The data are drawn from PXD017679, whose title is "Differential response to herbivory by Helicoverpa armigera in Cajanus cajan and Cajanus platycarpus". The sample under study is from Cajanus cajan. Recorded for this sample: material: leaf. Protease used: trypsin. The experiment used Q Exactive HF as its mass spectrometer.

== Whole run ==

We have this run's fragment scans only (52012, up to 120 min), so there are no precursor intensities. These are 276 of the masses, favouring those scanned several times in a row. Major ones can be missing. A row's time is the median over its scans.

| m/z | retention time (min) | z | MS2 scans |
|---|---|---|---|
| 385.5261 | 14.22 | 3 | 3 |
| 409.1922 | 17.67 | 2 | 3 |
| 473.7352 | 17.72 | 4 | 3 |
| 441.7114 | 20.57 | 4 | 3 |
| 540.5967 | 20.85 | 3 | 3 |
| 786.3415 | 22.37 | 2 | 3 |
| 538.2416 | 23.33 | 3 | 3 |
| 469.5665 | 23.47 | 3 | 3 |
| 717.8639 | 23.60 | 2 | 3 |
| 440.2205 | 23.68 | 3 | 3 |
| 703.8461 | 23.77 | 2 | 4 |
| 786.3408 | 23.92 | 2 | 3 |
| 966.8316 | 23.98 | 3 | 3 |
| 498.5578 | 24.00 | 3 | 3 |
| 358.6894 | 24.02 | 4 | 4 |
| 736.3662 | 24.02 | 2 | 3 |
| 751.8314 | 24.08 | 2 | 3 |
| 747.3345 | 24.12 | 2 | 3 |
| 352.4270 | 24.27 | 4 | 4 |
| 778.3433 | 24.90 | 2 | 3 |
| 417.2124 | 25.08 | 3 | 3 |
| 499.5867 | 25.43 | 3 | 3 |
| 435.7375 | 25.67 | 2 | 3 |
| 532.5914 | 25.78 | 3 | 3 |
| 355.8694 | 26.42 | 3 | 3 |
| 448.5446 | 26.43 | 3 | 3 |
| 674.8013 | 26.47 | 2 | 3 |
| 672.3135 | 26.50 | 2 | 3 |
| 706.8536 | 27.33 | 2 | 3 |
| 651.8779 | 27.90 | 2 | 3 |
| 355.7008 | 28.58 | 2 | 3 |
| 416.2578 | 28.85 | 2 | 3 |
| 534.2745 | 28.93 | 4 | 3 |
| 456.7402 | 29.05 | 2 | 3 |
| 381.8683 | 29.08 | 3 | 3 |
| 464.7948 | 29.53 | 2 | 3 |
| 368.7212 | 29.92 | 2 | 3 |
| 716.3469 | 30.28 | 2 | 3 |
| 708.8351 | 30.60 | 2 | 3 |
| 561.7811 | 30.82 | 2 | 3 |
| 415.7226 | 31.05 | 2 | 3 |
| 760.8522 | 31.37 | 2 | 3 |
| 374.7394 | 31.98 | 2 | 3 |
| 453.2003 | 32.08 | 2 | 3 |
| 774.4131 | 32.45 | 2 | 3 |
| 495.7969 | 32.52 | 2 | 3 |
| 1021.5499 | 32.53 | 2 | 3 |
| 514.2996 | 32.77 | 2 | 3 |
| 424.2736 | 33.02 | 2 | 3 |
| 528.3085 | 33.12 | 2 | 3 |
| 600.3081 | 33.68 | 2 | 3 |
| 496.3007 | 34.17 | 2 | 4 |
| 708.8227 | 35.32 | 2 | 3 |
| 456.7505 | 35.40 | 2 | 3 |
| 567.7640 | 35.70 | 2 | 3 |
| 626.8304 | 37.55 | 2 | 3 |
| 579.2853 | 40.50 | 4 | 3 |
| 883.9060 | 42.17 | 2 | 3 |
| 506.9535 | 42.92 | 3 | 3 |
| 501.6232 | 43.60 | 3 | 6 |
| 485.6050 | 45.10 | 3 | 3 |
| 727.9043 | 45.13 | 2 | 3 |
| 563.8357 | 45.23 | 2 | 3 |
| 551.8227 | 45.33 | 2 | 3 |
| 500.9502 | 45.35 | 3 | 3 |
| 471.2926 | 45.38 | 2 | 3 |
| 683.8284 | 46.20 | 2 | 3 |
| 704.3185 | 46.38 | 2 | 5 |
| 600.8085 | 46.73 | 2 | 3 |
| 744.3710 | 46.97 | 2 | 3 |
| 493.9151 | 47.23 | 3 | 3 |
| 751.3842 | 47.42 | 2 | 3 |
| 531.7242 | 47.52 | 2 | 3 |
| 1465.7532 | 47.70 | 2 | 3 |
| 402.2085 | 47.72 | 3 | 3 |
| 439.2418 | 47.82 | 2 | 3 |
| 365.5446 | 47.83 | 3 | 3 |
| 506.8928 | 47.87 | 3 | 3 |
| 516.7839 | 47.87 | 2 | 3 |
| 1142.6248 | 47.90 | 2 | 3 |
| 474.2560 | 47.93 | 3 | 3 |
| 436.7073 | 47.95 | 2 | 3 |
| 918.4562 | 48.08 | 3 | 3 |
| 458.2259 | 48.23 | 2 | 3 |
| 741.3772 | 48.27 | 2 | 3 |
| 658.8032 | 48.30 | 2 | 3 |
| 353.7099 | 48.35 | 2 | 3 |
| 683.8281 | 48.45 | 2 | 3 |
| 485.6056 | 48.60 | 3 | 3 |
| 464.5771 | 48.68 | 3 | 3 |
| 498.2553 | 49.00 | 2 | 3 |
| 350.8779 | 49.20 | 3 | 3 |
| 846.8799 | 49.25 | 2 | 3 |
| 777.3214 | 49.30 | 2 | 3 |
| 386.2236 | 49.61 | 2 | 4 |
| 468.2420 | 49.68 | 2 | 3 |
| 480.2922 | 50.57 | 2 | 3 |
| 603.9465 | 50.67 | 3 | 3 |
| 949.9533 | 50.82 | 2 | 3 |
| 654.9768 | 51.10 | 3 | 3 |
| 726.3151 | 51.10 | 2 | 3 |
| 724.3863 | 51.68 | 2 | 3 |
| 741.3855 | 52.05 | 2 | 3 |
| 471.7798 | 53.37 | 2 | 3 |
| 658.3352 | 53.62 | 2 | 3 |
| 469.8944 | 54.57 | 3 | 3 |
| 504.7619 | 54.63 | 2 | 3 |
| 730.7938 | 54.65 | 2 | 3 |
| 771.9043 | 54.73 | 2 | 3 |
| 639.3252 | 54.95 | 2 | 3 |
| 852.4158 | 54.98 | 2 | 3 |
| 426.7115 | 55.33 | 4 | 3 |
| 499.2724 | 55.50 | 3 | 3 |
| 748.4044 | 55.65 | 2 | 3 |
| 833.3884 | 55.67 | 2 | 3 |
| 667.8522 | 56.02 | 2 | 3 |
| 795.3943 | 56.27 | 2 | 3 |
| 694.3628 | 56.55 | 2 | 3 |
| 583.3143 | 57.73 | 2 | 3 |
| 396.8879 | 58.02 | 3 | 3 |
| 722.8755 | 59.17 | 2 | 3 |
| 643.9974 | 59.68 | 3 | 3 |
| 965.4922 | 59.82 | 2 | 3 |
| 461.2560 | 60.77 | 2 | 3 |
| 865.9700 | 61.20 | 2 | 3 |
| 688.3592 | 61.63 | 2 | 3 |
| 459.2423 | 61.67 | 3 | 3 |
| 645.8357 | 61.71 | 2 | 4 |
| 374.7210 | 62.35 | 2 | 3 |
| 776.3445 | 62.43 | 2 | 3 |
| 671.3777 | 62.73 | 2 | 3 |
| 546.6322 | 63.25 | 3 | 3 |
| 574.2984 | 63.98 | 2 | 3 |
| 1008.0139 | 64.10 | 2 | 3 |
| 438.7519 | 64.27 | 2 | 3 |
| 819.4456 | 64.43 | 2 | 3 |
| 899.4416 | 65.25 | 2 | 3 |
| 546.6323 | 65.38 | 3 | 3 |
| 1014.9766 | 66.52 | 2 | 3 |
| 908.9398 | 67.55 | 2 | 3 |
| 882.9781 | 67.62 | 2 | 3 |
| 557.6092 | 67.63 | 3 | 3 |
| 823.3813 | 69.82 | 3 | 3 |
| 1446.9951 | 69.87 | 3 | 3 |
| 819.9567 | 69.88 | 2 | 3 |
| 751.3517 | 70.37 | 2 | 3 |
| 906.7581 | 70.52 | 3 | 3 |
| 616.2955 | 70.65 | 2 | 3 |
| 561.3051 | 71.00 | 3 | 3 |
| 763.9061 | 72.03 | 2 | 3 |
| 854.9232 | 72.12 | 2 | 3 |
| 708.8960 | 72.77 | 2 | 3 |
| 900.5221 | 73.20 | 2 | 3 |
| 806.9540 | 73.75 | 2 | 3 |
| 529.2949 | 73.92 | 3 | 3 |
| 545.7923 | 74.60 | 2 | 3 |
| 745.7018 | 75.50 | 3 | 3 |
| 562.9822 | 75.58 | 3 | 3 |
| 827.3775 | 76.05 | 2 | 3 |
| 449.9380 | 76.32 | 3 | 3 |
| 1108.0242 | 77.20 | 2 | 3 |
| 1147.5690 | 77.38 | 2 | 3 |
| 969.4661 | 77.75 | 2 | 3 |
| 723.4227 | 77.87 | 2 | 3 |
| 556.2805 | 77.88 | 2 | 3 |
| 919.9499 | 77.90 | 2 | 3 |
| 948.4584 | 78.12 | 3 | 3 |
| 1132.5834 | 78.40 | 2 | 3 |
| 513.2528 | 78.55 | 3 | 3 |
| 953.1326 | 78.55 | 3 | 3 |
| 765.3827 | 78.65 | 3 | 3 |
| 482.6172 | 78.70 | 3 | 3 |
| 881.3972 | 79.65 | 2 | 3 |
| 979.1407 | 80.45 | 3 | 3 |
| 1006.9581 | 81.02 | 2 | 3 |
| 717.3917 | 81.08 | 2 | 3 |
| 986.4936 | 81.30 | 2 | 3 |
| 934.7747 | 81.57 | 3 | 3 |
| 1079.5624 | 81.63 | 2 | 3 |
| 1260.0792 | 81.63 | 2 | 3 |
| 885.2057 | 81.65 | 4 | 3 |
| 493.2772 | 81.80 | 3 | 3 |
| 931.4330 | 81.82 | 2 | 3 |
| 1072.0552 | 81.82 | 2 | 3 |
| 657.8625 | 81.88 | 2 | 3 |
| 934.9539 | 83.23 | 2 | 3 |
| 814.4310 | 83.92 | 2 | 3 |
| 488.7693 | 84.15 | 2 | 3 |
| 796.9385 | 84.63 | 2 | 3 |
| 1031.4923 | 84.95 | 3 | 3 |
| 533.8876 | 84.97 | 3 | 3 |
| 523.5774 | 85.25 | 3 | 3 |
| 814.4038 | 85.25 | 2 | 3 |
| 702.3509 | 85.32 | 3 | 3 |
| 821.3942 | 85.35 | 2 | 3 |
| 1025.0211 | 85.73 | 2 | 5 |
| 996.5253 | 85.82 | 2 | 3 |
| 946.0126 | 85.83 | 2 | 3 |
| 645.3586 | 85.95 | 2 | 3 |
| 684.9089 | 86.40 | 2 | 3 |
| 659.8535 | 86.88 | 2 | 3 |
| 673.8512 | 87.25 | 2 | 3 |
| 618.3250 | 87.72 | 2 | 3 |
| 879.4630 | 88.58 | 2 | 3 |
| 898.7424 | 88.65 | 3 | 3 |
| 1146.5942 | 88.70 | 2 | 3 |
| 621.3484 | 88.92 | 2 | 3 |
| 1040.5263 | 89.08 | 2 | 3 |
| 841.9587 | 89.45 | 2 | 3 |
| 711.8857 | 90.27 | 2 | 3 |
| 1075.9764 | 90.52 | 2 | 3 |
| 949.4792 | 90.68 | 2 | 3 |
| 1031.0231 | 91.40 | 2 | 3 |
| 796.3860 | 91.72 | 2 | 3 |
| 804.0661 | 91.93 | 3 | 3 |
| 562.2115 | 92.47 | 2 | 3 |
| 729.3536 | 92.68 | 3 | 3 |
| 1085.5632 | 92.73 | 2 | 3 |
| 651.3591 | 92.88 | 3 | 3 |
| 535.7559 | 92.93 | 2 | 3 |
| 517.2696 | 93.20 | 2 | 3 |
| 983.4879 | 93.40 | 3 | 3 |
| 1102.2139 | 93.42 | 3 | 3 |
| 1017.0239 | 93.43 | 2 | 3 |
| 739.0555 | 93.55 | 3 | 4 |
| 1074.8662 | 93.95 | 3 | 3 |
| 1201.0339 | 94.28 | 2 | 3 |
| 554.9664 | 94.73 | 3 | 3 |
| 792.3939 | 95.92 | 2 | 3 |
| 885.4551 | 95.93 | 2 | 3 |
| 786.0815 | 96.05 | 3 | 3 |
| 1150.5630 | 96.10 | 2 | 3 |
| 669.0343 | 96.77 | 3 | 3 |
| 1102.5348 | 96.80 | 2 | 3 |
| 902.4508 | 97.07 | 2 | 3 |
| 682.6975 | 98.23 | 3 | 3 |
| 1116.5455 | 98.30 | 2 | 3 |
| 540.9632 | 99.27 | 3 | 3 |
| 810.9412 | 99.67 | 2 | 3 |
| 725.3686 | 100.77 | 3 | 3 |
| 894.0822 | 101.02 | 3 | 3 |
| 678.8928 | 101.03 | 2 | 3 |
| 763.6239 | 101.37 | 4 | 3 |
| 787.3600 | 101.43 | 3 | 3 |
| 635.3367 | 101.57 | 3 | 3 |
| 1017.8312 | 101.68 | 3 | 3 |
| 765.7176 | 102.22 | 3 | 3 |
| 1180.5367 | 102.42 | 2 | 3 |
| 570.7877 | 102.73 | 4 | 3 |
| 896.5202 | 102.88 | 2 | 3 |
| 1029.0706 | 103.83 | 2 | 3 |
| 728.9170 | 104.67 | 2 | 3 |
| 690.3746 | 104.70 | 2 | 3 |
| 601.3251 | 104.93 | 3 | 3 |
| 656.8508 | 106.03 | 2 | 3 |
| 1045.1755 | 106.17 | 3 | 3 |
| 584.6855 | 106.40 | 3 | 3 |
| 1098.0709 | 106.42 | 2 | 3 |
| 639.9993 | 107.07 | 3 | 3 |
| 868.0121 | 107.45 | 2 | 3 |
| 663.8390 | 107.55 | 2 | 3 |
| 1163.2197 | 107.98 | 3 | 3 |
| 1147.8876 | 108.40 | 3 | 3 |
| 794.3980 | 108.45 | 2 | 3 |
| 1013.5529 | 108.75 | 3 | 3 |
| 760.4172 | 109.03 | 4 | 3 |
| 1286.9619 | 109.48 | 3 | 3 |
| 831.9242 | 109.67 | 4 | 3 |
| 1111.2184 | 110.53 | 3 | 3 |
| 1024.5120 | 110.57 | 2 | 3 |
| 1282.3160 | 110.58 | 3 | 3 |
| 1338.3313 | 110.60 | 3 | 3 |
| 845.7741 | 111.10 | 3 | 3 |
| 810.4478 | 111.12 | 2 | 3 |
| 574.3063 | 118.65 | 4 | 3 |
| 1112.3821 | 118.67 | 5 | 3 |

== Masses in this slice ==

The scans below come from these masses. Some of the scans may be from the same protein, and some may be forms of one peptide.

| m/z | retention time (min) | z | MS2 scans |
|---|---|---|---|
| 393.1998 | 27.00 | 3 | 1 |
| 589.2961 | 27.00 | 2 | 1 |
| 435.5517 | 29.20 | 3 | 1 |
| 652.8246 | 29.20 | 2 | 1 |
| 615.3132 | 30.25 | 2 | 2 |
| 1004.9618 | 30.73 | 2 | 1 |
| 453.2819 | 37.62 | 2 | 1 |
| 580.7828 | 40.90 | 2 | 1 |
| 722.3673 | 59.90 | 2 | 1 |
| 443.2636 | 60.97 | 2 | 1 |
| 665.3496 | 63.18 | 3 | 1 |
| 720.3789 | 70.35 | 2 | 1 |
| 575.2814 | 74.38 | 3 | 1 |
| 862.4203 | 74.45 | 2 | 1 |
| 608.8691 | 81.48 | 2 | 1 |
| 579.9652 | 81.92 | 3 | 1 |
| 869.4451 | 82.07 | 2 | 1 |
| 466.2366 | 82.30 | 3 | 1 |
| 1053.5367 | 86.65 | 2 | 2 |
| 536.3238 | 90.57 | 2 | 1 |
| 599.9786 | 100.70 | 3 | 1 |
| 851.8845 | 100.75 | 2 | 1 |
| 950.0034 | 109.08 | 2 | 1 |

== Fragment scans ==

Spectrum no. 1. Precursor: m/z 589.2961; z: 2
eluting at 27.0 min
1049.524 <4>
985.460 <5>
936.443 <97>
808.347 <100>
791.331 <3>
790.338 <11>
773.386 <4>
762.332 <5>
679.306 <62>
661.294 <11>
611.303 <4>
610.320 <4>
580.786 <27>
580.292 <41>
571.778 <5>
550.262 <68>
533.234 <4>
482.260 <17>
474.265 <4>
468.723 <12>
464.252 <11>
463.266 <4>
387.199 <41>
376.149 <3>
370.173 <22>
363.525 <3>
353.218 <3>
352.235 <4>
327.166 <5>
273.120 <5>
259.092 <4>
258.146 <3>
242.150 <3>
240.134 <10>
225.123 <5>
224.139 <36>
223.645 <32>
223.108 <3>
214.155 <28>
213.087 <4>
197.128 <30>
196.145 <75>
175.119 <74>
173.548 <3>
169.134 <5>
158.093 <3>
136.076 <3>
Assignments: 175.119: y1 +R; 387.199: y3 +PD; 550.262: y4 +Y; 679.306: y5 +E; 808.347: y6 +E; 936.443: y7 +K; 468.723: y7 2+; 1049.524: y8 +L; 242.150: b2 +QL; 158.093: y1-NH3; 273.120: y2-NH3; 370.173: y3-NH3; 533.234: y4-NH3; 661.294: y5-H2O; 790.338: y6-H2O; 224.139: b2-H2O; 225.123: b2-NH3; 352.235: b3-H2O; 353.218: b3-NH3; 482.260: b4-NH3; 610.320: b5-H2O; 611.303: b5-NH3; 773.386: b6-H2O; 985.460: b8-H2O; 214.155: a2; 580.292: prec-H2O 2+; 580.786: prec-NH3 2+; 213.087: internal-PD; 240.134: internal-KE-H2O; 258.146: internal-KE; 259.092: internal-EE; 376.149: internal-YPD; 136.076: Imm-Y
Candidate: QLKEEYPDR [very high]

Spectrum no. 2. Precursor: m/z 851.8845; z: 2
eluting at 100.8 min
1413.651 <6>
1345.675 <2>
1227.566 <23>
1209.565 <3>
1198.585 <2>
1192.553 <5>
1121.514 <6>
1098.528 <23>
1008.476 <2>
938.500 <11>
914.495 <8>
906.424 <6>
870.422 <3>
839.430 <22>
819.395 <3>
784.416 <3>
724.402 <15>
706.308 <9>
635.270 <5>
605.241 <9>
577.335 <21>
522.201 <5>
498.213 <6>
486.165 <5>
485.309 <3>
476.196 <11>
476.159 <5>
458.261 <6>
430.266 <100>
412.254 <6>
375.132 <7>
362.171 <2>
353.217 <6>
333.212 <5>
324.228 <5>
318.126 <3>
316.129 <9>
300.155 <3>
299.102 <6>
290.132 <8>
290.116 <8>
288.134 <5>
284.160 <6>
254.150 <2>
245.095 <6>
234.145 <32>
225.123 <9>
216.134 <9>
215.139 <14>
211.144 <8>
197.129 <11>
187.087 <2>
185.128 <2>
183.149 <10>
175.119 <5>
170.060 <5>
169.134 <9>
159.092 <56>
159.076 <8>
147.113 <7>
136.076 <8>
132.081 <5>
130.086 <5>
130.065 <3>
Assignments: 147.113: y1 +K; 234.145: y2 +S; 333.212: y3 +V; 430.266: y4 +P; 577.335: y5 +F; 724.402: y6 +F; 839.430: y7 +D; 938.500: y8 +V; 1098.528: y9 +C(cam); 1227.566: y10 +E; 1413.651: y11 +W; 159.076: b2 +TG; 290.116: b3 +M; 476.196: b4 +W; 605.241: b5 +E; 130.086: y1-NH3; 216.134: y2-H2O; 412.254: y4-H2O; 1209.565: y10-H2O; 169.134: internal-PV-CO; 197.129: internal-PV; 284.160: internal-PVS; 288.134: internal-WE-CO; 290.132: internal-MW-CO; 316.129: internal-WE; 318.126: internal-MW; 362.171: internal-VDF; 375.132: internal-C(cam)VD; 476.159: internal-WEC(cam); 522.201: internal-C(cam)VDF; 159.092: Imm-W
Candidate: TGMWEC(cam)VDFFPVSK [very high]

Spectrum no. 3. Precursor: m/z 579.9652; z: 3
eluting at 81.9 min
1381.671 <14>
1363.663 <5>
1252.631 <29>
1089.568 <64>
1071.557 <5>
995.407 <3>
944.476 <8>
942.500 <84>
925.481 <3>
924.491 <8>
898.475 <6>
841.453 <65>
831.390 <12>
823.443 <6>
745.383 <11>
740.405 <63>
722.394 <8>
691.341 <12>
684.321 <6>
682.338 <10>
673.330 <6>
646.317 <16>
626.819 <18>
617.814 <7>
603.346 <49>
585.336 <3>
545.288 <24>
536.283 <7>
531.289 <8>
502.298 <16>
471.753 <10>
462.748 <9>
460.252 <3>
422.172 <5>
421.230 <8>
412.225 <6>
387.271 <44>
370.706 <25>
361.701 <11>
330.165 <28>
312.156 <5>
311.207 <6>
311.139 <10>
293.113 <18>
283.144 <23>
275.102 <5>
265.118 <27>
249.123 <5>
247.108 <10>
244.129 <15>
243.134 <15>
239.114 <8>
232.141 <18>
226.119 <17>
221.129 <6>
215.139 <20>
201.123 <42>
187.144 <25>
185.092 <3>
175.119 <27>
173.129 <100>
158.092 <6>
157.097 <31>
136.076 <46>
Assignments: 175.119: y1 +R; 387.271: y3 +LV; 502.298: y4 +D; 603.346: y5 +T; 740.405: y6 +H; 370.706: y6 2+; 841.453: y7 +T; 421.230: y7 2+; 942.500: y8 +T; 471.753: y8 2+; 1089.568: y9 +F; 545.288: y9 2+; 1252.631: y10 +Y; 626.819: y10 2+; 1381.671: y11 +E; 691.341: y11 2+; 157.097: b2 +GV; 244.129: b3 +S; 158.092: y1-NH3; 585.336: y5-H2O; 722.394: y6-H2O; 361.701: y6-H2O 2+; 823.443: y7-H2O; 412.225: y7-H2O 2+; 924.491: y8-H2O; 925.481: y8-NH3; 462.748: y8-H2O 2+; 1071.557: y9-H2O; 536.283: y9-H2O 2+; 617.814: y10-H2O 2+; 1363.663: y11-H2O; 682.338: y11-H2O 2+; 226.119: b3-H2O; 173.129: internal-SL-CO; 201.123: internal-SL; 215.139: internal-LE-CO; 221.129: internal-FT-CO; 239.114: internal-TH; 243.134: internal-LE; 249.123: internal-FT; 265.118: internal-EY-CO; 275.102: internal-EY-H2O; 283.144: internal-YF-CO; 293.113: internal-EY; 311.139: internal-YF; 312.156: internal-SLE-H2O; 330.165: internal-SLE; 136.076: Imm-Y
Candidate: GVSLEYFTTHTDLVR [very high]
Another precursor seems to contribute: EKGGYEITIVDALDGR, charge 3, m/z 579.30; its peaks: 232.141: y2; 460.252: y4; 531.289: y5; 646.317: y6; 745.383: y7

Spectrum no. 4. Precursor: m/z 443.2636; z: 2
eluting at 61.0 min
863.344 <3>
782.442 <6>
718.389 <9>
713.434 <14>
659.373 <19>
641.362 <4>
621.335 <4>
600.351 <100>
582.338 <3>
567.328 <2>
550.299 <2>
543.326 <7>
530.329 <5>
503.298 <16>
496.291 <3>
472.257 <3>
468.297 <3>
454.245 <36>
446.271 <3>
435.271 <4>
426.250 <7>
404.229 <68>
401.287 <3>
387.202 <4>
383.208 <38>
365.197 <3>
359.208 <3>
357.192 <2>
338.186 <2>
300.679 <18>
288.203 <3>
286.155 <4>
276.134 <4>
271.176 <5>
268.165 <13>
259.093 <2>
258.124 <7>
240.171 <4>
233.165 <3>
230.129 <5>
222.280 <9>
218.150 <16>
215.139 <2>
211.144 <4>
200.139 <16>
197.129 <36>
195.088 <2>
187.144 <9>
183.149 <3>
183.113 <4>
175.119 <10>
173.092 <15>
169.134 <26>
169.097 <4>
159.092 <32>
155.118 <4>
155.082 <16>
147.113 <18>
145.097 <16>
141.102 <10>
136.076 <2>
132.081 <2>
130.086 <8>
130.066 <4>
Assignments: 147.113: y1 +K; 218.150: y2 +A; 404.229: y3 +W; 503.298: y4 +V; 600.351: y5 +P; 300.679: y5 2+; 713.434: y6 +I; 173.092: b2 +AT; 130.086: y1-NH3; 200.139: y2-H2O; 387.202: y3-NH3; 155.082: b2-H2O; 268.165: b3-H2O; 145.097: a2; 169.134: internal-PV-CO; 183.149: internal-IP-CO; 187.144: internal-TI-CO; 197.129: internal-PV; 211.144: internal-IP; 215.139: internal-TI; 230.129: internal-WA-CO; 258.124: internal-WA; 286.155: internal-VW; 357.192: internal-VWA; 383.208: internal-PVW; 454.245: internal-PVWA; 496.291: internal-IPVW; 159.092: Imm-W
Candidate: ATIPVWAK [very high]

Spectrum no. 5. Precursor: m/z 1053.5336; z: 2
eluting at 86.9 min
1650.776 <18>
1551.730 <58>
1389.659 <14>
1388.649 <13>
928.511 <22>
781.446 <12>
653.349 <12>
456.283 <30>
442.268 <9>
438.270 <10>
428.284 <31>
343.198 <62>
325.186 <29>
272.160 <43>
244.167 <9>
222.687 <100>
Assignments: 653.349: y5; 781.446: y6 +K; 928.511: y7 +F; 1388.649: y11; 1551.730: y12 +Y; 1650.776: y13 +V; 272.160: b3 +TGI; 343.198: b4 +A; 456.283: b5 +L; 325.186: b4-H2O; 438.270: b5-H2O; 244.167: a3; 428.284: a5; 1389.659: y11 isotope
Candidate: TGIALVYDTEDFKTYELK [high]

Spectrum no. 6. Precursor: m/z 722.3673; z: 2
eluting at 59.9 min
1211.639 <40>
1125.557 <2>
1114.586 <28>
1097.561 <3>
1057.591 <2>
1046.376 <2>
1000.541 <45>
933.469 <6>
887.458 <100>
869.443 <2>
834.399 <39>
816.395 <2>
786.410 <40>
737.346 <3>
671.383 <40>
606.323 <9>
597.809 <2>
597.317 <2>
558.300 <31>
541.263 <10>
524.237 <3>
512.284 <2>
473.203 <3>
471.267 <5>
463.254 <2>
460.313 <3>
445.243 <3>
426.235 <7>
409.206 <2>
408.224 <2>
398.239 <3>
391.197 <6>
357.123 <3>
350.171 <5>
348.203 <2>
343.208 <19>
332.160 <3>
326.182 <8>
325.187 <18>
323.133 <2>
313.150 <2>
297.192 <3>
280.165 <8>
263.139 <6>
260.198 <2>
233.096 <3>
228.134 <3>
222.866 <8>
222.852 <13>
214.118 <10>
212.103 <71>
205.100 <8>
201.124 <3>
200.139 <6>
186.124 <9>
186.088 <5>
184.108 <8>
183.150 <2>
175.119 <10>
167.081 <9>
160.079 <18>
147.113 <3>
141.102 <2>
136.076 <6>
Assignments: 175.119: y1 +R; 343.208: y3 +PA; 471.267: y4 +Q; 558.300: y5 +S; 671.383: y6 +I; 786.410: y7 +D; 887.458: y8 +T; 1000.541: y9 +I; 1114.586: y10 +N; 1211.639: y11 +P; 606.323: y11 2+; 233.096: b2 +MT; 326.182: y3-NH3; 869.443: y8-H2O; 1097.561: y10-NH3; 597.317: y11-H2O 2+; 597.809: y11-NH3 2+; 205.100: a2; 184.108: internal-PN-CO; 200.139: internal-NI-CO; 201.124: internal-IS; 212.103: internal-PN; 228.134: internal-NI; 313.150: internal-TPN; 325.187: internal-PNI; 426.235: internal-TPNI; 541.263: internal-PNITD
Candidate: MTPNITDISQPAR [very high]
Another precursor seems to contribute: NVANIVPPYDQSK, charge 2, m/z 722.88; its peaks: 147.113: y1; 214.118: b2; 512.284: b5; 737.346: y6; 834.399: y7; 933.469: y8

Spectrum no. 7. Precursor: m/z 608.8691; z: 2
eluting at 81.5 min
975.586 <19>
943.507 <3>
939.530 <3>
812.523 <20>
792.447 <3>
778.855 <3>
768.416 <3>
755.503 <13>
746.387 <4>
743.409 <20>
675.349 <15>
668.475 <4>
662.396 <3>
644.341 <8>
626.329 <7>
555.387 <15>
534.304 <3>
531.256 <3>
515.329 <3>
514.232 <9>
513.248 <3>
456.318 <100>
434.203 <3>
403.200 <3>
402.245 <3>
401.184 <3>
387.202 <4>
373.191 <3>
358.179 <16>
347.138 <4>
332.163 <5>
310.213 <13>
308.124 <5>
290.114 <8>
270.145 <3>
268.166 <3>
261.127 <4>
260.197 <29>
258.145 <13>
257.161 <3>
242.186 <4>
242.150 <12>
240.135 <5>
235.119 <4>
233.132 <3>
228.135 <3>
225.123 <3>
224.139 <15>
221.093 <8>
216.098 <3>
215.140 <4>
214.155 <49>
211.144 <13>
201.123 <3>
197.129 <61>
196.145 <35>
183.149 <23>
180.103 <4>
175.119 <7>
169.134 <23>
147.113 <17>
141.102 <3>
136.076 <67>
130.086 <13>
Assignments: 147.113: y1 +K; 260.197: y2 +L; 456.318: y4 +PV; 555.387: y5 +V; 668.475: y6 +I; 755.503: y7 +S; 812.523: y8 +G; 975.586: y9 +Y; 242.150: b2 +QI; 130.086: y1-NH3; 242.186: y2-H2O; 224.139: b2-H2O; 225.123: b2-NH3; 387.202: b3-H2O; 531.256: b5-H2O; 644.341: b6-H2O; 743.409: b7-H2O; 939.530: b9-H2O; 214.155: a2; 169.134: internal-VP-CO; 197.129: internal-VP; 201.123: internal-SI; 221.093: internal-YG; 240.135: internal-GSI-H2O; 258.145: internal-GSI; 290.114: internal-YGS-H2O; 308.124: internal-YGS; 310.213: internal-IVP; 136.076: Imm-Y
Candidate: QIYGSIVPVLK [very high]

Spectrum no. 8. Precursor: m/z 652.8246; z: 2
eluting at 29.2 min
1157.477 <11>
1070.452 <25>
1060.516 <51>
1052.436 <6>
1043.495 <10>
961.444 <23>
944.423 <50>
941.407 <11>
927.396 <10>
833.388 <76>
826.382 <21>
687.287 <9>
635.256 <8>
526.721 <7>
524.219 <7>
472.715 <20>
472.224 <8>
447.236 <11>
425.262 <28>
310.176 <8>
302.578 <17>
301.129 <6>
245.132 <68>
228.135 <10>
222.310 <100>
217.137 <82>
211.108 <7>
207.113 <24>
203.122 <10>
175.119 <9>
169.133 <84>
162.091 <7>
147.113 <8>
Assignments: 147.113: y1 +K; 310.176: y2 +Y; 447.236: y3 +H; 833.388: y7; 961.444: y8 +Q; 1060.516: y9 +V; 245.132: b2 +LM; 944.423: y8-NH3; 472.224: y8-H2O 2+; 472.715: y8-NH3 2+; 1043.495: y9-NH3; 217.137: a2; 228.135: internal-VQ; 301.129: internal-HY
Candidate: LMVQGSQNHYK [very high]

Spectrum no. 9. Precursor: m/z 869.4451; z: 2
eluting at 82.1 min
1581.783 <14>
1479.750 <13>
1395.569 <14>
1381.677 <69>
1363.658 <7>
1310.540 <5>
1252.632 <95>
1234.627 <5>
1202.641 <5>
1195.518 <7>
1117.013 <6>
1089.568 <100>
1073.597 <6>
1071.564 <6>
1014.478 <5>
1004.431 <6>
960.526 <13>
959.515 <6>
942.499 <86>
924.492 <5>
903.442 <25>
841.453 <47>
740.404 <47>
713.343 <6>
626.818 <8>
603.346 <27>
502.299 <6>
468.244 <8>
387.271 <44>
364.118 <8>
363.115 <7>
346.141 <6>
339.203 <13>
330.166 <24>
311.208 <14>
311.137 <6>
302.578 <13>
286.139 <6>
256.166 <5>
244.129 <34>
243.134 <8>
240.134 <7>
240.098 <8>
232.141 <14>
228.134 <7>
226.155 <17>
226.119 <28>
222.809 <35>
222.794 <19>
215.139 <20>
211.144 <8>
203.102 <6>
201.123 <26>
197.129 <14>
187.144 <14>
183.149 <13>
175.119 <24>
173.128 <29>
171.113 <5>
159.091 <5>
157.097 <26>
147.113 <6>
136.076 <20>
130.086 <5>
Same neutral mass as scan 3, in a different charge state and at about the same time. Recurring here: that scan's y5, y6, y7, y8, y9, y10, y10 2+ and y11.
Assignments: 175.119: y1 +R; 387.271: y3 +LV; 502.299: y4 +D; 603.346: y5 +T; 740.404: y6 +H; 841.453: y7 +T; 942.499: y8 +T; 1089.568: y9 +F; 1252.632: y10 +Y; 626.818: y10 2+; 1381.677: y11 +E; 1581.783: y13 +SL; 157.097: b2 +GV; 244.129: b3 +S; 924.492: y8-H2O; 1071.564: y9-H2O; 1234.627: y10-H2O; 1363.658: y11-H2O; 226.119: b3-H2O; 339.203: b4-H2O; 468.244: b5-H2O; 173.128: internal-SL-CO; 201.123: internal-SL; 203.102: internal-TT; 215.139: internal-LE-CO; 243.134: internal-LE; 311.137: internal-YF; 330.166: internal-SLE; 136.076: Imm-Y
Candidate: GVSLEYFTTHTDLVR [very high]

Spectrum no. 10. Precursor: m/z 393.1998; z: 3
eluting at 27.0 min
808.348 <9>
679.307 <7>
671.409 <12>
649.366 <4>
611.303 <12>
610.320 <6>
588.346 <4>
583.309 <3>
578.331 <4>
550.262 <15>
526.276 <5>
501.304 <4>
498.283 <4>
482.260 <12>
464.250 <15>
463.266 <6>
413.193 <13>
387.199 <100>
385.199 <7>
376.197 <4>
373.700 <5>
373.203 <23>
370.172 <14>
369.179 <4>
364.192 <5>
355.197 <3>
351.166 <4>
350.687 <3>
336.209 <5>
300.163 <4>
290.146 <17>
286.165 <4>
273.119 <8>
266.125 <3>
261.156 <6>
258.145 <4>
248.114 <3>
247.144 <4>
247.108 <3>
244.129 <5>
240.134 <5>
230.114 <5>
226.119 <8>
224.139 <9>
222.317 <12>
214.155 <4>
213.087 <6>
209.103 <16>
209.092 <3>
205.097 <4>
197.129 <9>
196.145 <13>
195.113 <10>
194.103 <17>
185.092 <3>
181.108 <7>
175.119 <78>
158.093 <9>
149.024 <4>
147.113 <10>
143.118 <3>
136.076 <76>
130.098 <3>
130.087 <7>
The same neutral mass as scan 1, at another charge and at about the same time. Shared peaks include that scan's y1, y3, y4, y5 and y6.
Assignments: 175.119: y1 +R; 290.146: y2 +D; 387.199: y3 +P; 194.103: y3 2+; 550.262: y4 +Y; 679.307: y5 +E; 808.348: y6 +E; 158.093: y1-NH3; 273.119: y2-NH3; 370.172: y3-NH3; 224.139: b2-H2O; 482.260: b4-NH3; 610.320: b5-H2O; 611.303: b5-NH3; 214.155: a2; 185.092: internal-PD-CO; 213.087: internal-PD; 240.134: internal-KE-H2O; 258.145: internal-KE; 136.076: Imm-Y
Candidate: QLKEEYPDR [very high]
Another precursor seems to contribute: HAGFLNK, charge 2, m/z 393.72; its peaks: 147.113: y1; 209.103: b2; 261.156: y2; 266.125: b3; 413.193: b4; 526.276: b5; 578.331: y5; 649.366: y6

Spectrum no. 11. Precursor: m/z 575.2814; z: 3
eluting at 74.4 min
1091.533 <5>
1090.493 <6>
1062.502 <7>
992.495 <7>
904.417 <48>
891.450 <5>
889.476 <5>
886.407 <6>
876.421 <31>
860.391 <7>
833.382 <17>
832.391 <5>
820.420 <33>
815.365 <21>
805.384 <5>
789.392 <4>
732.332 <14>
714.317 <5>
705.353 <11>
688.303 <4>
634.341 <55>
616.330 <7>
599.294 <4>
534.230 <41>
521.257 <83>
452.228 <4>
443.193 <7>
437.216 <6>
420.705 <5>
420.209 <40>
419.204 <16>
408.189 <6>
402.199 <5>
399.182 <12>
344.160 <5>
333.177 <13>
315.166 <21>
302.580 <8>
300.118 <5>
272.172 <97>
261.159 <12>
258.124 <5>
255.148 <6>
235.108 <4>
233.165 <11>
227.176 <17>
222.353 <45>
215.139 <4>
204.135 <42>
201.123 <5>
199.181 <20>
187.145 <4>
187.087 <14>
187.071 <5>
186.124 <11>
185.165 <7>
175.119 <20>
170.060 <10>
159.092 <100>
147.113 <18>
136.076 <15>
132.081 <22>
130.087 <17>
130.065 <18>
Assignments: 147.113: y1 +K; 204.135: y2 +G; 333.177: y3 +E; 420.209: y4 +S; 521.257: y5 +T; 634.341: y6 +L; 820.420: y7 +W; 891.450: y8 +A; 419.204: b3 +DFR; 534.230: b4 +D; 732.332: b6 +PT; 833.382: b7 +T; 904.417: b8 +A; 1090.493: b9 +W; 130.087: y1-NH3; 186.124: y2-H2O; 315.166: y3-H2O; 402.199: y4-H2O; 616.330: y6-H2O; 714.317: b6-H2O; 815.365: b7-H2O; 408.189: b7-H2O 2+; 886.407: b8-H2O; 235.108: a2; 805.384: a7; 876.421: a8; 1062.502: a9; 187.071: internal-EG; 187.145: internal-LT-CO; 215.139: internal-LT; 258.124: internal-AW; 159.092: Imm-W
Candidate: DFRDPTTAWLTSEGK [very high]

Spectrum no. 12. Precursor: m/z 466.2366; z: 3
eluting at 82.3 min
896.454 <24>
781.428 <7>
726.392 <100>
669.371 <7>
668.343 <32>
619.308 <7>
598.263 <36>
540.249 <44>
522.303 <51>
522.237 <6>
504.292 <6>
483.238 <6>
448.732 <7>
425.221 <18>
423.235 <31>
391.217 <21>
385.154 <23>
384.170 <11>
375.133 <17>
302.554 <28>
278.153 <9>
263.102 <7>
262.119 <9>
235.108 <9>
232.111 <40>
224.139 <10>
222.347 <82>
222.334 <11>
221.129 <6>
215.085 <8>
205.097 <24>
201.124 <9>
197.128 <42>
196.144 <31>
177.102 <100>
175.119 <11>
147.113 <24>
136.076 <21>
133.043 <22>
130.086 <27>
Assignments: 147.113: y1 +K; 278.153: y2 +M; 425.221: y3 +F; 540.249: y4 +D; 668.343: y5 +K; 781.428: y6 +L; 391.217: y6 2+; 896.454: y7 +D; 448.732: y7 2+; 130.086: y1-NH3; 522.237: y4-H2O; 224.139: b2-H2O; 384.170: b3-H2O; 385.154: b3-NH3; 483.238: b4-H2O; 598.263: b5-H2O; 375.133: internal-C(cam)VD; 133.043: Imm-C(cam)
Candidate: QLC(cam)VDLKDFMK [very high]
Another precursor seems to contribute: GFGFVTFR, charge 2, m/z 465.75; its peaks: 175.119: y1; 205.097: b2; 262.119: b3; 423.235: y3; 522.303: y4; 669.371: y5; 726.392: y6

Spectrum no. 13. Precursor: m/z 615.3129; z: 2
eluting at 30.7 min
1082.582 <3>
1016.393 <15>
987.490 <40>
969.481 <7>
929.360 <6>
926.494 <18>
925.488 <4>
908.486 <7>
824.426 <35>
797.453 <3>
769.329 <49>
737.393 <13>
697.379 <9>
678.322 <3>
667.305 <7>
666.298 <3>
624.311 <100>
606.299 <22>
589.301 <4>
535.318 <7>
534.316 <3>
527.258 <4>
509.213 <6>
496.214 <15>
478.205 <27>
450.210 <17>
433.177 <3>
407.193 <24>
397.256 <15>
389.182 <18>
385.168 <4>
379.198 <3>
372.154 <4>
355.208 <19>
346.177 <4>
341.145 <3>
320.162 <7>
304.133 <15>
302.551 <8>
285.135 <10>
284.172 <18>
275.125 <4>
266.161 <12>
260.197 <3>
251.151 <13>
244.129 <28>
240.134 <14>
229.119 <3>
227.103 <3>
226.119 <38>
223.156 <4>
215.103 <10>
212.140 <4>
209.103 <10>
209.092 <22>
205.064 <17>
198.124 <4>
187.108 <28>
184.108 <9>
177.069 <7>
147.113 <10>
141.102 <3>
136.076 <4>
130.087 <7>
Assignments: none made
Candidate: unknown

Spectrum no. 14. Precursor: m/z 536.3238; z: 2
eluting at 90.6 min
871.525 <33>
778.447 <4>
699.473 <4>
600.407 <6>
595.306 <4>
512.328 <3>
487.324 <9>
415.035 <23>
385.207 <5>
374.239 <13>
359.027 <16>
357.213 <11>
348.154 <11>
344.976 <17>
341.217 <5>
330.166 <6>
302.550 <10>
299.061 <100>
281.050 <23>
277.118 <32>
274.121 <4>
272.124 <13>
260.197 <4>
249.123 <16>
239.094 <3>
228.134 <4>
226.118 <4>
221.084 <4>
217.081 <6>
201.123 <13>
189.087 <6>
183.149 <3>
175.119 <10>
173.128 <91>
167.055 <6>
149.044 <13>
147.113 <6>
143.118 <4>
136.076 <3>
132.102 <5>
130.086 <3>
Assignments: 147.113: y1 +K; 260.197: y2 +L; 374.239: y3 +N; 487.324: y4 +L; 600.407: y5 +L; 699.473: y6 +V; 871.525: y8 +GD; 201.123: b2 +SL; 130.086: y1-NH3; 357.213: y3-NH3; 173.128: a2; 272.124: internal-GDV; 341.217: internal-LLN; 385.207: internal-LGDV
Candidate: SLGDVLLNLK [very high]

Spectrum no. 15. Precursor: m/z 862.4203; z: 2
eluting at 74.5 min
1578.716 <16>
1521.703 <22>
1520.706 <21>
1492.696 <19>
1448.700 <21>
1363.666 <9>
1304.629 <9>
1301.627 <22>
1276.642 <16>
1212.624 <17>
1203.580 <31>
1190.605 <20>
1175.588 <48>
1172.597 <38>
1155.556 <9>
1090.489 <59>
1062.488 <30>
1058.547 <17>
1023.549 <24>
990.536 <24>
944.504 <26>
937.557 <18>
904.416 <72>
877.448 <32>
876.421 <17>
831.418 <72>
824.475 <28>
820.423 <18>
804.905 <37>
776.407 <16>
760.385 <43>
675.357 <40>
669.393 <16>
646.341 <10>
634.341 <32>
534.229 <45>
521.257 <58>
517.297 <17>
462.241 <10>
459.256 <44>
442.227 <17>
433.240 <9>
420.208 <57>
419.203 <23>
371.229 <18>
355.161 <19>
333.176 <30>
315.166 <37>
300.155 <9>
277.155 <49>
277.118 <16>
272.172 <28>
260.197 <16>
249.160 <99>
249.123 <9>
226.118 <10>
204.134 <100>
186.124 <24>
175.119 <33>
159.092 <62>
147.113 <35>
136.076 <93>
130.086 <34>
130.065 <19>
Same neutral mass as scan 11, at another charge and at about the same time. The peaks in common include scan 11's b9, y1, y2, y3, y4, y5, y6 and y7.
Assignments: 147.113: y1 +K; 204.134: y2 +G; 333.176: y3 +E; 420.208: y4 +S; 521.257: y5 +T; 634.341: y6 +L; 820.423: y7 +W; 1190.605: y11; 804.905: y14 2+ +FRD; 419.203: b3 +DFR; 534.229: b4 +D; 904.416: b8; 1090.489: b9 +W; 1203.580: b10 +L; 1304.629: b11 +T; 1520.706: b13 +SE; 130.086: y1-NH3; 186.124: y2-H2O; 315.166: y3-H2O; 1172.597: y11-H2O; 876.421: a8; 1175.588: a10; 300.155: internal-PTT; 159.092: Imm-W; 1521.703: b13 isotope
Candidate: DFRDPTTAWLTSEGK [very high]

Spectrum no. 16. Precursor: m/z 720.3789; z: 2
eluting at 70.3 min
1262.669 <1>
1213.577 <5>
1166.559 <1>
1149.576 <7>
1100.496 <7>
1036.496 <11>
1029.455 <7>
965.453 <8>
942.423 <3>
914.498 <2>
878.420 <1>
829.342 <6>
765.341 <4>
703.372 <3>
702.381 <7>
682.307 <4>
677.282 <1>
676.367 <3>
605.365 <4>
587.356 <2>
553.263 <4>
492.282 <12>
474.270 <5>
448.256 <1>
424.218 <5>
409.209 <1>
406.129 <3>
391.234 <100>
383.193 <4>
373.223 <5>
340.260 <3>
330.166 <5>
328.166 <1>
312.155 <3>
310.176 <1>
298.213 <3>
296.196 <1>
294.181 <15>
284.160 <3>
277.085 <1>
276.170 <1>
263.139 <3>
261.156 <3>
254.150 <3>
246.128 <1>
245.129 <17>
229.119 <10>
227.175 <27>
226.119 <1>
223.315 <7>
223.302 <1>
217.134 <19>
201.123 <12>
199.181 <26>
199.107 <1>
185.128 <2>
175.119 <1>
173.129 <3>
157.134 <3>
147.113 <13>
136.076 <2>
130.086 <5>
Assignments: 147.113: y1 +K; 261.156: y2 +N; 424.218: y3 +Y; 553.263: y4 +E; 682.307: y5 +E; 829.342: y6 +M(ox); 942.423: y7 +I; 1029.455: y8 +S; 1100.496: y9 +A; 1213.577: y10 +I; 227.175: b2 +IL; 340.260: b3 +I; 130.086: y1-NH3; 765.341: y6-CH4SO; 878.420: y7-CH4SO; 965.453: y8-CH4SO; 1036.496: y9-CH4SO; 1149.576: y10-CH4SO; 1262.669: y11-CH4SO; 199.181: a2; 298.213: internal-LIA; 406.129: internal-M(ox)EE; 136.076: Imm-Y
Candidate: ILIASIM(ox)EEYNK [very high]

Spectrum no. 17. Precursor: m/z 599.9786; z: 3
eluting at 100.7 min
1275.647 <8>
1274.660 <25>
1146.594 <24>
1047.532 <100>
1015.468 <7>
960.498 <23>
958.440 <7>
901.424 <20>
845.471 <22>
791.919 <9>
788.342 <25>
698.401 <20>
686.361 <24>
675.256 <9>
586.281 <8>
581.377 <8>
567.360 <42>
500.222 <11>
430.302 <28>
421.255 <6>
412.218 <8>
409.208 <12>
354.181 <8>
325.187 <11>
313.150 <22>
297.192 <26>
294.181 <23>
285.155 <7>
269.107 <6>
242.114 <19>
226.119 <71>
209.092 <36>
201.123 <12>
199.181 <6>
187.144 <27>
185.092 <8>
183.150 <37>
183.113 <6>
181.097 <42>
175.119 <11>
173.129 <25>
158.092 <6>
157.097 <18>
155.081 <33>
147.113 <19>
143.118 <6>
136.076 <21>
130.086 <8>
Assignments: 147.113: y1 +K; 187.144: y3 2+ +LI; 430.302: y4 +G; 567.360: y5 +H; 698.401: y6 +M; 845.471: y7 +F; 960.498: y8 +D; 1047.532: y9 +S; 1146.594: y10 +V; 1274.660: y12 +GA; 686.361: y13 2+ +P; 130.086: y1-NH3; 209.092: b2-H2O; 409.208: b4-H2O; 155.081: internal-PG; 157.097: internal-SP-CO; 173.129: internal-IS-CO; 183.113: internal-IS-H2O; 185.092: internal-SP; 201.123: internal-IS; 226.119: internal-PGA; 242.114: internal-SPG; 269.107: internal-MH; 313.150: internal-SPGA; 325.187: internal-PGAV; 412.218: internal-PGAVS; 421.255: internal-HGLI
Candidate: EPISPGAVSDFMHGLIK [very high]

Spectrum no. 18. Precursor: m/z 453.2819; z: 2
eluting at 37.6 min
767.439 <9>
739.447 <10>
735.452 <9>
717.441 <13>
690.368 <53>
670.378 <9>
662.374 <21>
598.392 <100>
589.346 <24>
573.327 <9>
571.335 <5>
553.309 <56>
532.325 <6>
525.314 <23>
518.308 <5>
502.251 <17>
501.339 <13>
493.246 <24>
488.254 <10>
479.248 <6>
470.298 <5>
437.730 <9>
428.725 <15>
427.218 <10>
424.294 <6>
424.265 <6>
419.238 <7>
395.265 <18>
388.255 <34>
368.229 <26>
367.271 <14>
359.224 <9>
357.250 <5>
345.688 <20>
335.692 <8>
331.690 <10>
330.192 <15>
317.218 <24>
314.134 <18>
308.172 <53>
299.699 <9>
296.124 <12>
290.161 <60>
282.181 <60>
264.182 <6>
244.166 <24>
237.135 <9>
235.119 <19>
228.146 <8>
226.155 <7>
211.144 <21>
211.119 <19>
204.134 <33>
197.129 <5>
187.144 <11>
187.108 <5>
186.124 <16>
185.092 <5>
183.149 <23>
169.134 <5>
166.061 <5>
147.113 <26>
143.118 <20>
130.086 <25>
Assignments: 147.113: y1 +K; 204.134: y2 +G; 317.218: y3 +L; 388.255: y4 +A; 501.339: y5 +I; 598.392: y6 +P; 299.699: y6 2+; 735.452: y7 +H; 368.229: y7 2+; 308.172: b3 +AVH; 518.308: b5 +PI; 589.346: b6 +A; 130.086: y1-NH3; 186.124: y2-H2O; 187.108: y2-NH3; 290.161: b3-H2O; 571.335: b6-H2O; 143.118: a2; 183.149: internal-PI-CO; 211.144: internal-PI; 235.119: internal-HP; 237.135: internal-VH; 282.181: internal-PIA; 395.265: internal-PIAL; 419.238: internal-HPIA
Candidate: AVHPIALGK [very high]

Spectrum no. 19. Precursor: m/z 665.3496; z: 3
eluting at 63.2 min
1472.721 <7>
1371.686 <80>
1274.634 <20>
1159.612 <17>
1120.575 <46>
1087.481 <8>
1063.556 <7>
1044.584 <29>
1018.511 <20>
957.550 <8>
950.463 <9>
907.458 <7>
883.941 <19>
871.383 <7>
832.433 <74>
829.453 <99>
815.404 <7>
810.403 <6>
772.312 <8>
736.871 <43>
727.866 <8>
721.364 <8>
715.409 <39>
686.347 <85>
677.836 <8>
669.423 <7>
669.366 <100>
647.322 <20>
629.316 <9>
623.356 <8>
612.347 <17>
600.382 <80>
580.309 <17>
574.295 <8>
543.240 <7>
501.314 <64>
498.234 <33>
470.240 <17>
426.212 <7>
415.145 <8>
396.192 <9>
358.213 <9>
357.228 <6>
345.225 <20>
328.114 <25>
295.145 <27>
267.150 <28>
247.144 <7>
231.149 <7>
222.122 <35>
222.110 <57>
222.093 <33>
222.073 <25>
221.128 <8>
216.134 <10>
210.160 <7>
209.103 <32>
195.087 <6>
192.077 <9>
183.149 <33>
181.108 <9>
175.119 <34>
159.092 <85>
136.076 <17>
Assignments: 175.119: y1 +R; 345.225: y3 +GL; 501.314: y5 +GV; 600.382: y6 +V; 715.409: y7 +D; 358.213: y7 2+; 829.453: y8 +N; 957.550: y9 +K; 1044.584: y10 +S; 1159.612: y11 +D; 580.309: y11 2+; 1274.634: y12 +D; 1371.686: y13 +P; 686.347: y13 2+; 736.871: y14 2+ +T; 810.403: y15 2+ +F; 883.941: y16 2+ +F; 623.356: b5; 950.463: b8 +PDD; 677.836: y13-NH3 2+; 727.866: y14-H2O 2+; 210.160: b2-H2O; 357.228: b3-H2O; 574.295: b10-H2O 2+; 216.134: internal-SK; 247.144: internal-VF; 267.150: internal-FF-CO; 295.145: internal-FF; 328.114: internal-PDD; 396.192: internal-FFT; 415.145: internal-PDDS; 543.240: internal-PDDSK
Candidate: KVFFTPDDSKNDVGVGLR [very high]

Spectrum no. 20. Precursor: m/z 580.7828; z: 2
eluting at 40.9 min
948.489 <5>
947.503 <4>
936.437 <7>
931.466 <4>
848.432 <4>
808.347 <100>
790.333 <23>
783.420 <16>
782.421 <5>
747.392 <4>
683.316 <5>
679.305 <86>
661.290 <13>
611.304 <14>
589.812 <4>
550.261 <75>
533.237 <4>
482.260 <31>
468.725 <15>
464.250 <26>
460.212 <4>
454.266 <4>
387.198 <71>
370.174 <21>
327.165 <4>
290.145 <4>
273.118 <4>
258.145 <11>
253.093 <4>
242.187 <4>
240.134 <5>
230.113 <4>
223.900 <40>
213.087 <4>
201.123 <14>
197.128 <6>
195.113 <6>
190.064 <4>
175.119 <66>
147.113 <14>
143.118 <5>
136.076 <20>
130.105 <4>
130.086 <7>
Compared with scan 10, this peptide measures about 17.03 Da lighter. Shared peaks include that scan's y1, y2, y3, y4, y5 and y6.
Assignments: 175.119: y1 +R; 290.145: y2 +D; 387.198: y3 +P; 550.261: y4 +Y; 679.305: y5 +E; 808.347: y6 +E; 936.437: y7 +K; 468.725: y7 2+; 482.260: b4; 611.304: b5 +E; 273.118: y2-NH3; 370.174: y3-NH3; 533.237: y4-NH3; 661.290: y5-H2O; 790.333: y6-H2O; 460.212: y7-NH3 2+; 464.250: b4-H2O; 197.128: a2; 454.266: a4; 213.087: internal-PD; 240.134: internal-KE-H2O; 242.187: internal-LK; 258.145: internal-KE; 136.076: Imm-Y
Candidate: (pyro)-QLKEEYPDR [very high]

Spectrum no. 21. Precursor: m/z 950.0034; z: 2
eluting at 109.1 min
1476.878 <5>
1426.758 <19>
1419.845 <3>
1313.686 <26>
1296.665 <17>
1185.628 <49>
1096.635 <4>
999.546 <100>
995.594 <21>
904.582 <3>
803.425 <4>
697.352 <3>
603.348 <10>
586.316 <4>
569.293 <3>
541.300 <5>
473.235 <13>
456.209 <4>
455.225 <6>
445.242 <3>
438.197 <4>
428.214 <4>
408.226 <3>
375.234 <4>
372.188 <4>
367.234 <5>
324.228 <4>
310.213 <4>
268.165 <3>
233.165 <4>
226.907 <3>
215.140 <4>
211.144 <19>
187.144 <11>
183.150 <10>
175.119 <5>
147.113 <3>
Assignments: 175.119: y1 +R; 375.234: y3 +SL; 603.348: y5 +VE; 803.425: y7 +AE; 999.546: y9 +PV; 1185.628: y10 +W; 1313.686: y11 +Q; 1426.758: y12 +L; 473.235: b5; 586.316: b6 +L; 1296.665: b12; 455.225: b5-H2O; 456.209: b5-NH3; 569.293: b6-NH3; 697.352: b7-NH3; 445.242: a5; 268.165: internal-PVA; 372.188: internal-GSNL
Candidate: TGSNLLQWPVAEVESLR [very high]

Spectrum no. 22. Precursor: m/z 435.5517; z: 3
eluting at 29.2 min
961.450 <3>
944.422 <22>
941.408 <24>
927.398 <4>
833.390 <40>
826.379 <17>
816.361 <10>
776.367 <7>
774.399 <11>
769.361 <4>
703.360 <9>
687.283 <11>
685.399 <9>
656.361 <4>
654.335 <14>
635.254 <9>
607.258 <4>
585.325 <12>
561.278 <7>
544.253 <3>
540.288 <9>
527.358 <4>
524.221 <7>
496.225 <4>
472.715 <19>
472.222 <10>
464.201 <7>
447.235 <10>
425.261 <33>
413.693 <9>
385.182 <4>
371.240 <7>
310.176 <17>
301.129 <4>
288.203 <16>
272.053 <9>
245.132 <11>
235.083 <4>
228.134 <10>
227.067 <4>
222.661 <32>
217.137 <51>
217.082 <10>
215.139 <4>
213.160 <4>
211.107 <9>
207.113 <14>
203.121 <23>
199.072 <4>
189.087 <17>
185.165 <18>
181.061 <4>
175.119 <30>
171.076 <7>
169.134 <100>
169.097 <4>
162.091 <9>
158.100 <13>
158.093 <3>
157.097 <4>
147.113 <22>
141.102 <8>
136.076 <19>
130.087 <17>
The same neutral mass as scan 8, in a different charge state and at about the same time. Recurring here: that scan's b2, y1, y2, y3, y7 and y8.
Assignments: 147.113: y1 +K; 310.176: y2 +Y; 447.235: y3 +H; 561.278: y4 +N; 776.367: y6 +SQ; 833.390: y7 +G; 961.450: y8 +Q; 245.132: b2 +LM; 130.087: y1-NH3; 544.253: y4-NH3; 816.361: y7-NH3; 944.422: y8-NH3; 472.222: y8-H2O 2+; 472.715: y8-NH3 2+; 217.137: a2; 136.076: Imm-Y
Candidate: LMVQGSQNHYK [very high]

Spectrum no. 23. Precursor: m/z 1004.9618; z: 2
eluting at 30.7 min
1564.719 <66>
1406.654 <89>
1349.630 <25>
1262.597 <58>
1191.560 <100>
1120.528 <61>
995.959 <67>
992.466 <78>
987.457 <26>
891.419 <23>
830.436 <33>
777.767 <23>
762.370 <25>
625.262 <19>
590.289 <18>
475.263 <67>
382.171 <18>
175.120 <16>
Assignments: 175.120: y1 +R; 475.263: y4 +NVS; 590.289: y5 +D; 762.370: y7 +AT; 891.419: y8 +E; 992.466: y9 +T; 1120.528: y10 +Q; 1191.560: y11 +A; 1262.597: y12 +A; 1349.630: y13 +S; 1406.654: y14 +G; 1564.719: y16 +GT; 995.959: prec-H2O 2+
Candidate: QGTGTGTGSAAQTEATDNVSR [very high]

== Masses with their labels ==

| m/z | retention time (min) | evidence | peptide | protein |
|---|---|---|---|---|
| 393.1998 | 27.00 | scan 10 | QLKEEYPDR | dihydropyrimidine dehydrogenase (NADP(+)) (A0A151REK5) |
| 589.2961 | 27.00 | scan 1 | QLKEEYPDR | dihydropyrimidine dehydrogenase (NADP(+)) (A0A151REK5) |
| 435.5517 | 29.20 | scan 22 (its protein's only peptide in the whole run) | LMVQGSQNHYK | Uncharacterized protein (A0A151SYS4) (rests on one peptide) |
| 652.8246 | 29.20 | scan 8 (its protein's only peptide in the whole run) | LMVQGSQNHYK | Uncharacterized protein (A0A151SYS4) (rests on one peptide) |
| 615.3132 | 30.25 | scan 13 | unlabelled | - |
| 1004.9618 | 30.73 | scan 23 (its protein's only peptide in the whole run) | QGTGTGTGSAAQTEATDNVSR | RING-type E3 ubiquitin transferase (A0A151SD46) (rests on one peptide) |
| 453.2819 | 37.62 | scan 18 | AVHPIALGK | dihydropyrimidine dehydrogenase (NADP(+)) (A0A151REK5) |
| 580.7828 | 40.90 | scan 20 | (pyro)-QLKEEYPDR | dihydropyrimidine dehydrogenase (NADP(+)) (A0A151REK5) |
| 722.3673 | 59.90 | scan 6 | MTPNITDISQPAR | dihydropyrimidine dehydrogenase (NADP(+)) (A0A151REK5) |
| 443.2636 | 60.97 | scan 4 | ATIPVWAK | dihydropyrimidine dehydrogenase (NADP(+)) (A0A151REK5) |
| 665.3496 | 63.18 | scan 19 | KVFFTPDDSKNDVGVGLR | Acid beta-fructofuranosidase (A0A151SKX1) |
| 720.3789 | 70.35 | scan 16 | ILIASIM(ox)EEYNK | dihydropyrimidine dehydrogenase (NADP(+)) (A0A151REK5) |
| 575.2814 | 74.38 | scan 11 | DFRDPTTAWLTSEGK | Acid beta-fructofuranosidase (A0A151SKX1) |
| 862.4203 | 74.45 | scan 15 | DFRDPTTAWLTSEGK | Acid beta-fructofuranosidase (A0A151SKX1) |
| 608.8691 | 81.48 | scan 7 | QIYGSIVPVLK | Acid beta-fructofuranosidase (A0A151SKX1) |
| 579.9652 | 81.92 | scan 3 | GVSLEYFTTHTDLVR | dihydropyrimidine dehydrogenase (NADP(+)) (A0A151REK5) |
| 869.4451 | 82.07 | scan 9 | GVSLEYFTTHTDLVR | dihydropyrimidine dehydrogenase (NADP(+)) (A0A151REK5) |
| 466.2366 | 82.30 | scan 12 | QLC(cam)VDLKDFMK | dihydropyrimidine dehydrogenase (NADP(+)) (A0A151REK5) |
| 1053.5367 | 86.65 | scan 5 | TGIALVYDTEDFKTYELK | Acid beta-fructofuranosidase (A0A151SKX1) |
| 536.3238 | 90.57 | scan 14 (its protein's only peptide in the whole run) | SLGDVLLNLK | CDK5RAP3-like protein (A0A151QRH0) (rests on one peptide) |
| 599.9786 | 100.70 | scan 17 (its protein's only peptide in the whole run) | EPISPGAVSDFMHGLIK | NADH kinase (A0A151QWC5) (rests on one peptide) |
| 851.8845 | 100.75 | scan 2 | TGMWEC(cam)VDFFPVSK | Acid beta-fructofuranosidase (A0A151SKX1) |
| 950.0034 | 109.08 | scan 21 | TGSNLLQWPVAEVESLR | Acid beta-fructofuranosidase (A0A151SKX1) |

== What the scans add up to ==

- Scans 1, 3, 4, 6, 9, 10, 12, 16, 18 and 20: 7 peptides of dihydropyrimidine dehydrogenase (NADP(+)) (KK1_037821, A0A151REK5). These scans cover residues 144-164, 219-239, 285-293, 351-361 and 373-387 of its 424 residues.
- Scans 2, 5, 7, 11, 15, 19 and 21: 6 peptides of Acid beta-fructofuranosidase (KK1_001611, A0A151SKX1). These scans cover residues 246-260, 272-289, 299-312, 352-369, 425-441 and 556-566 of its 642 residues.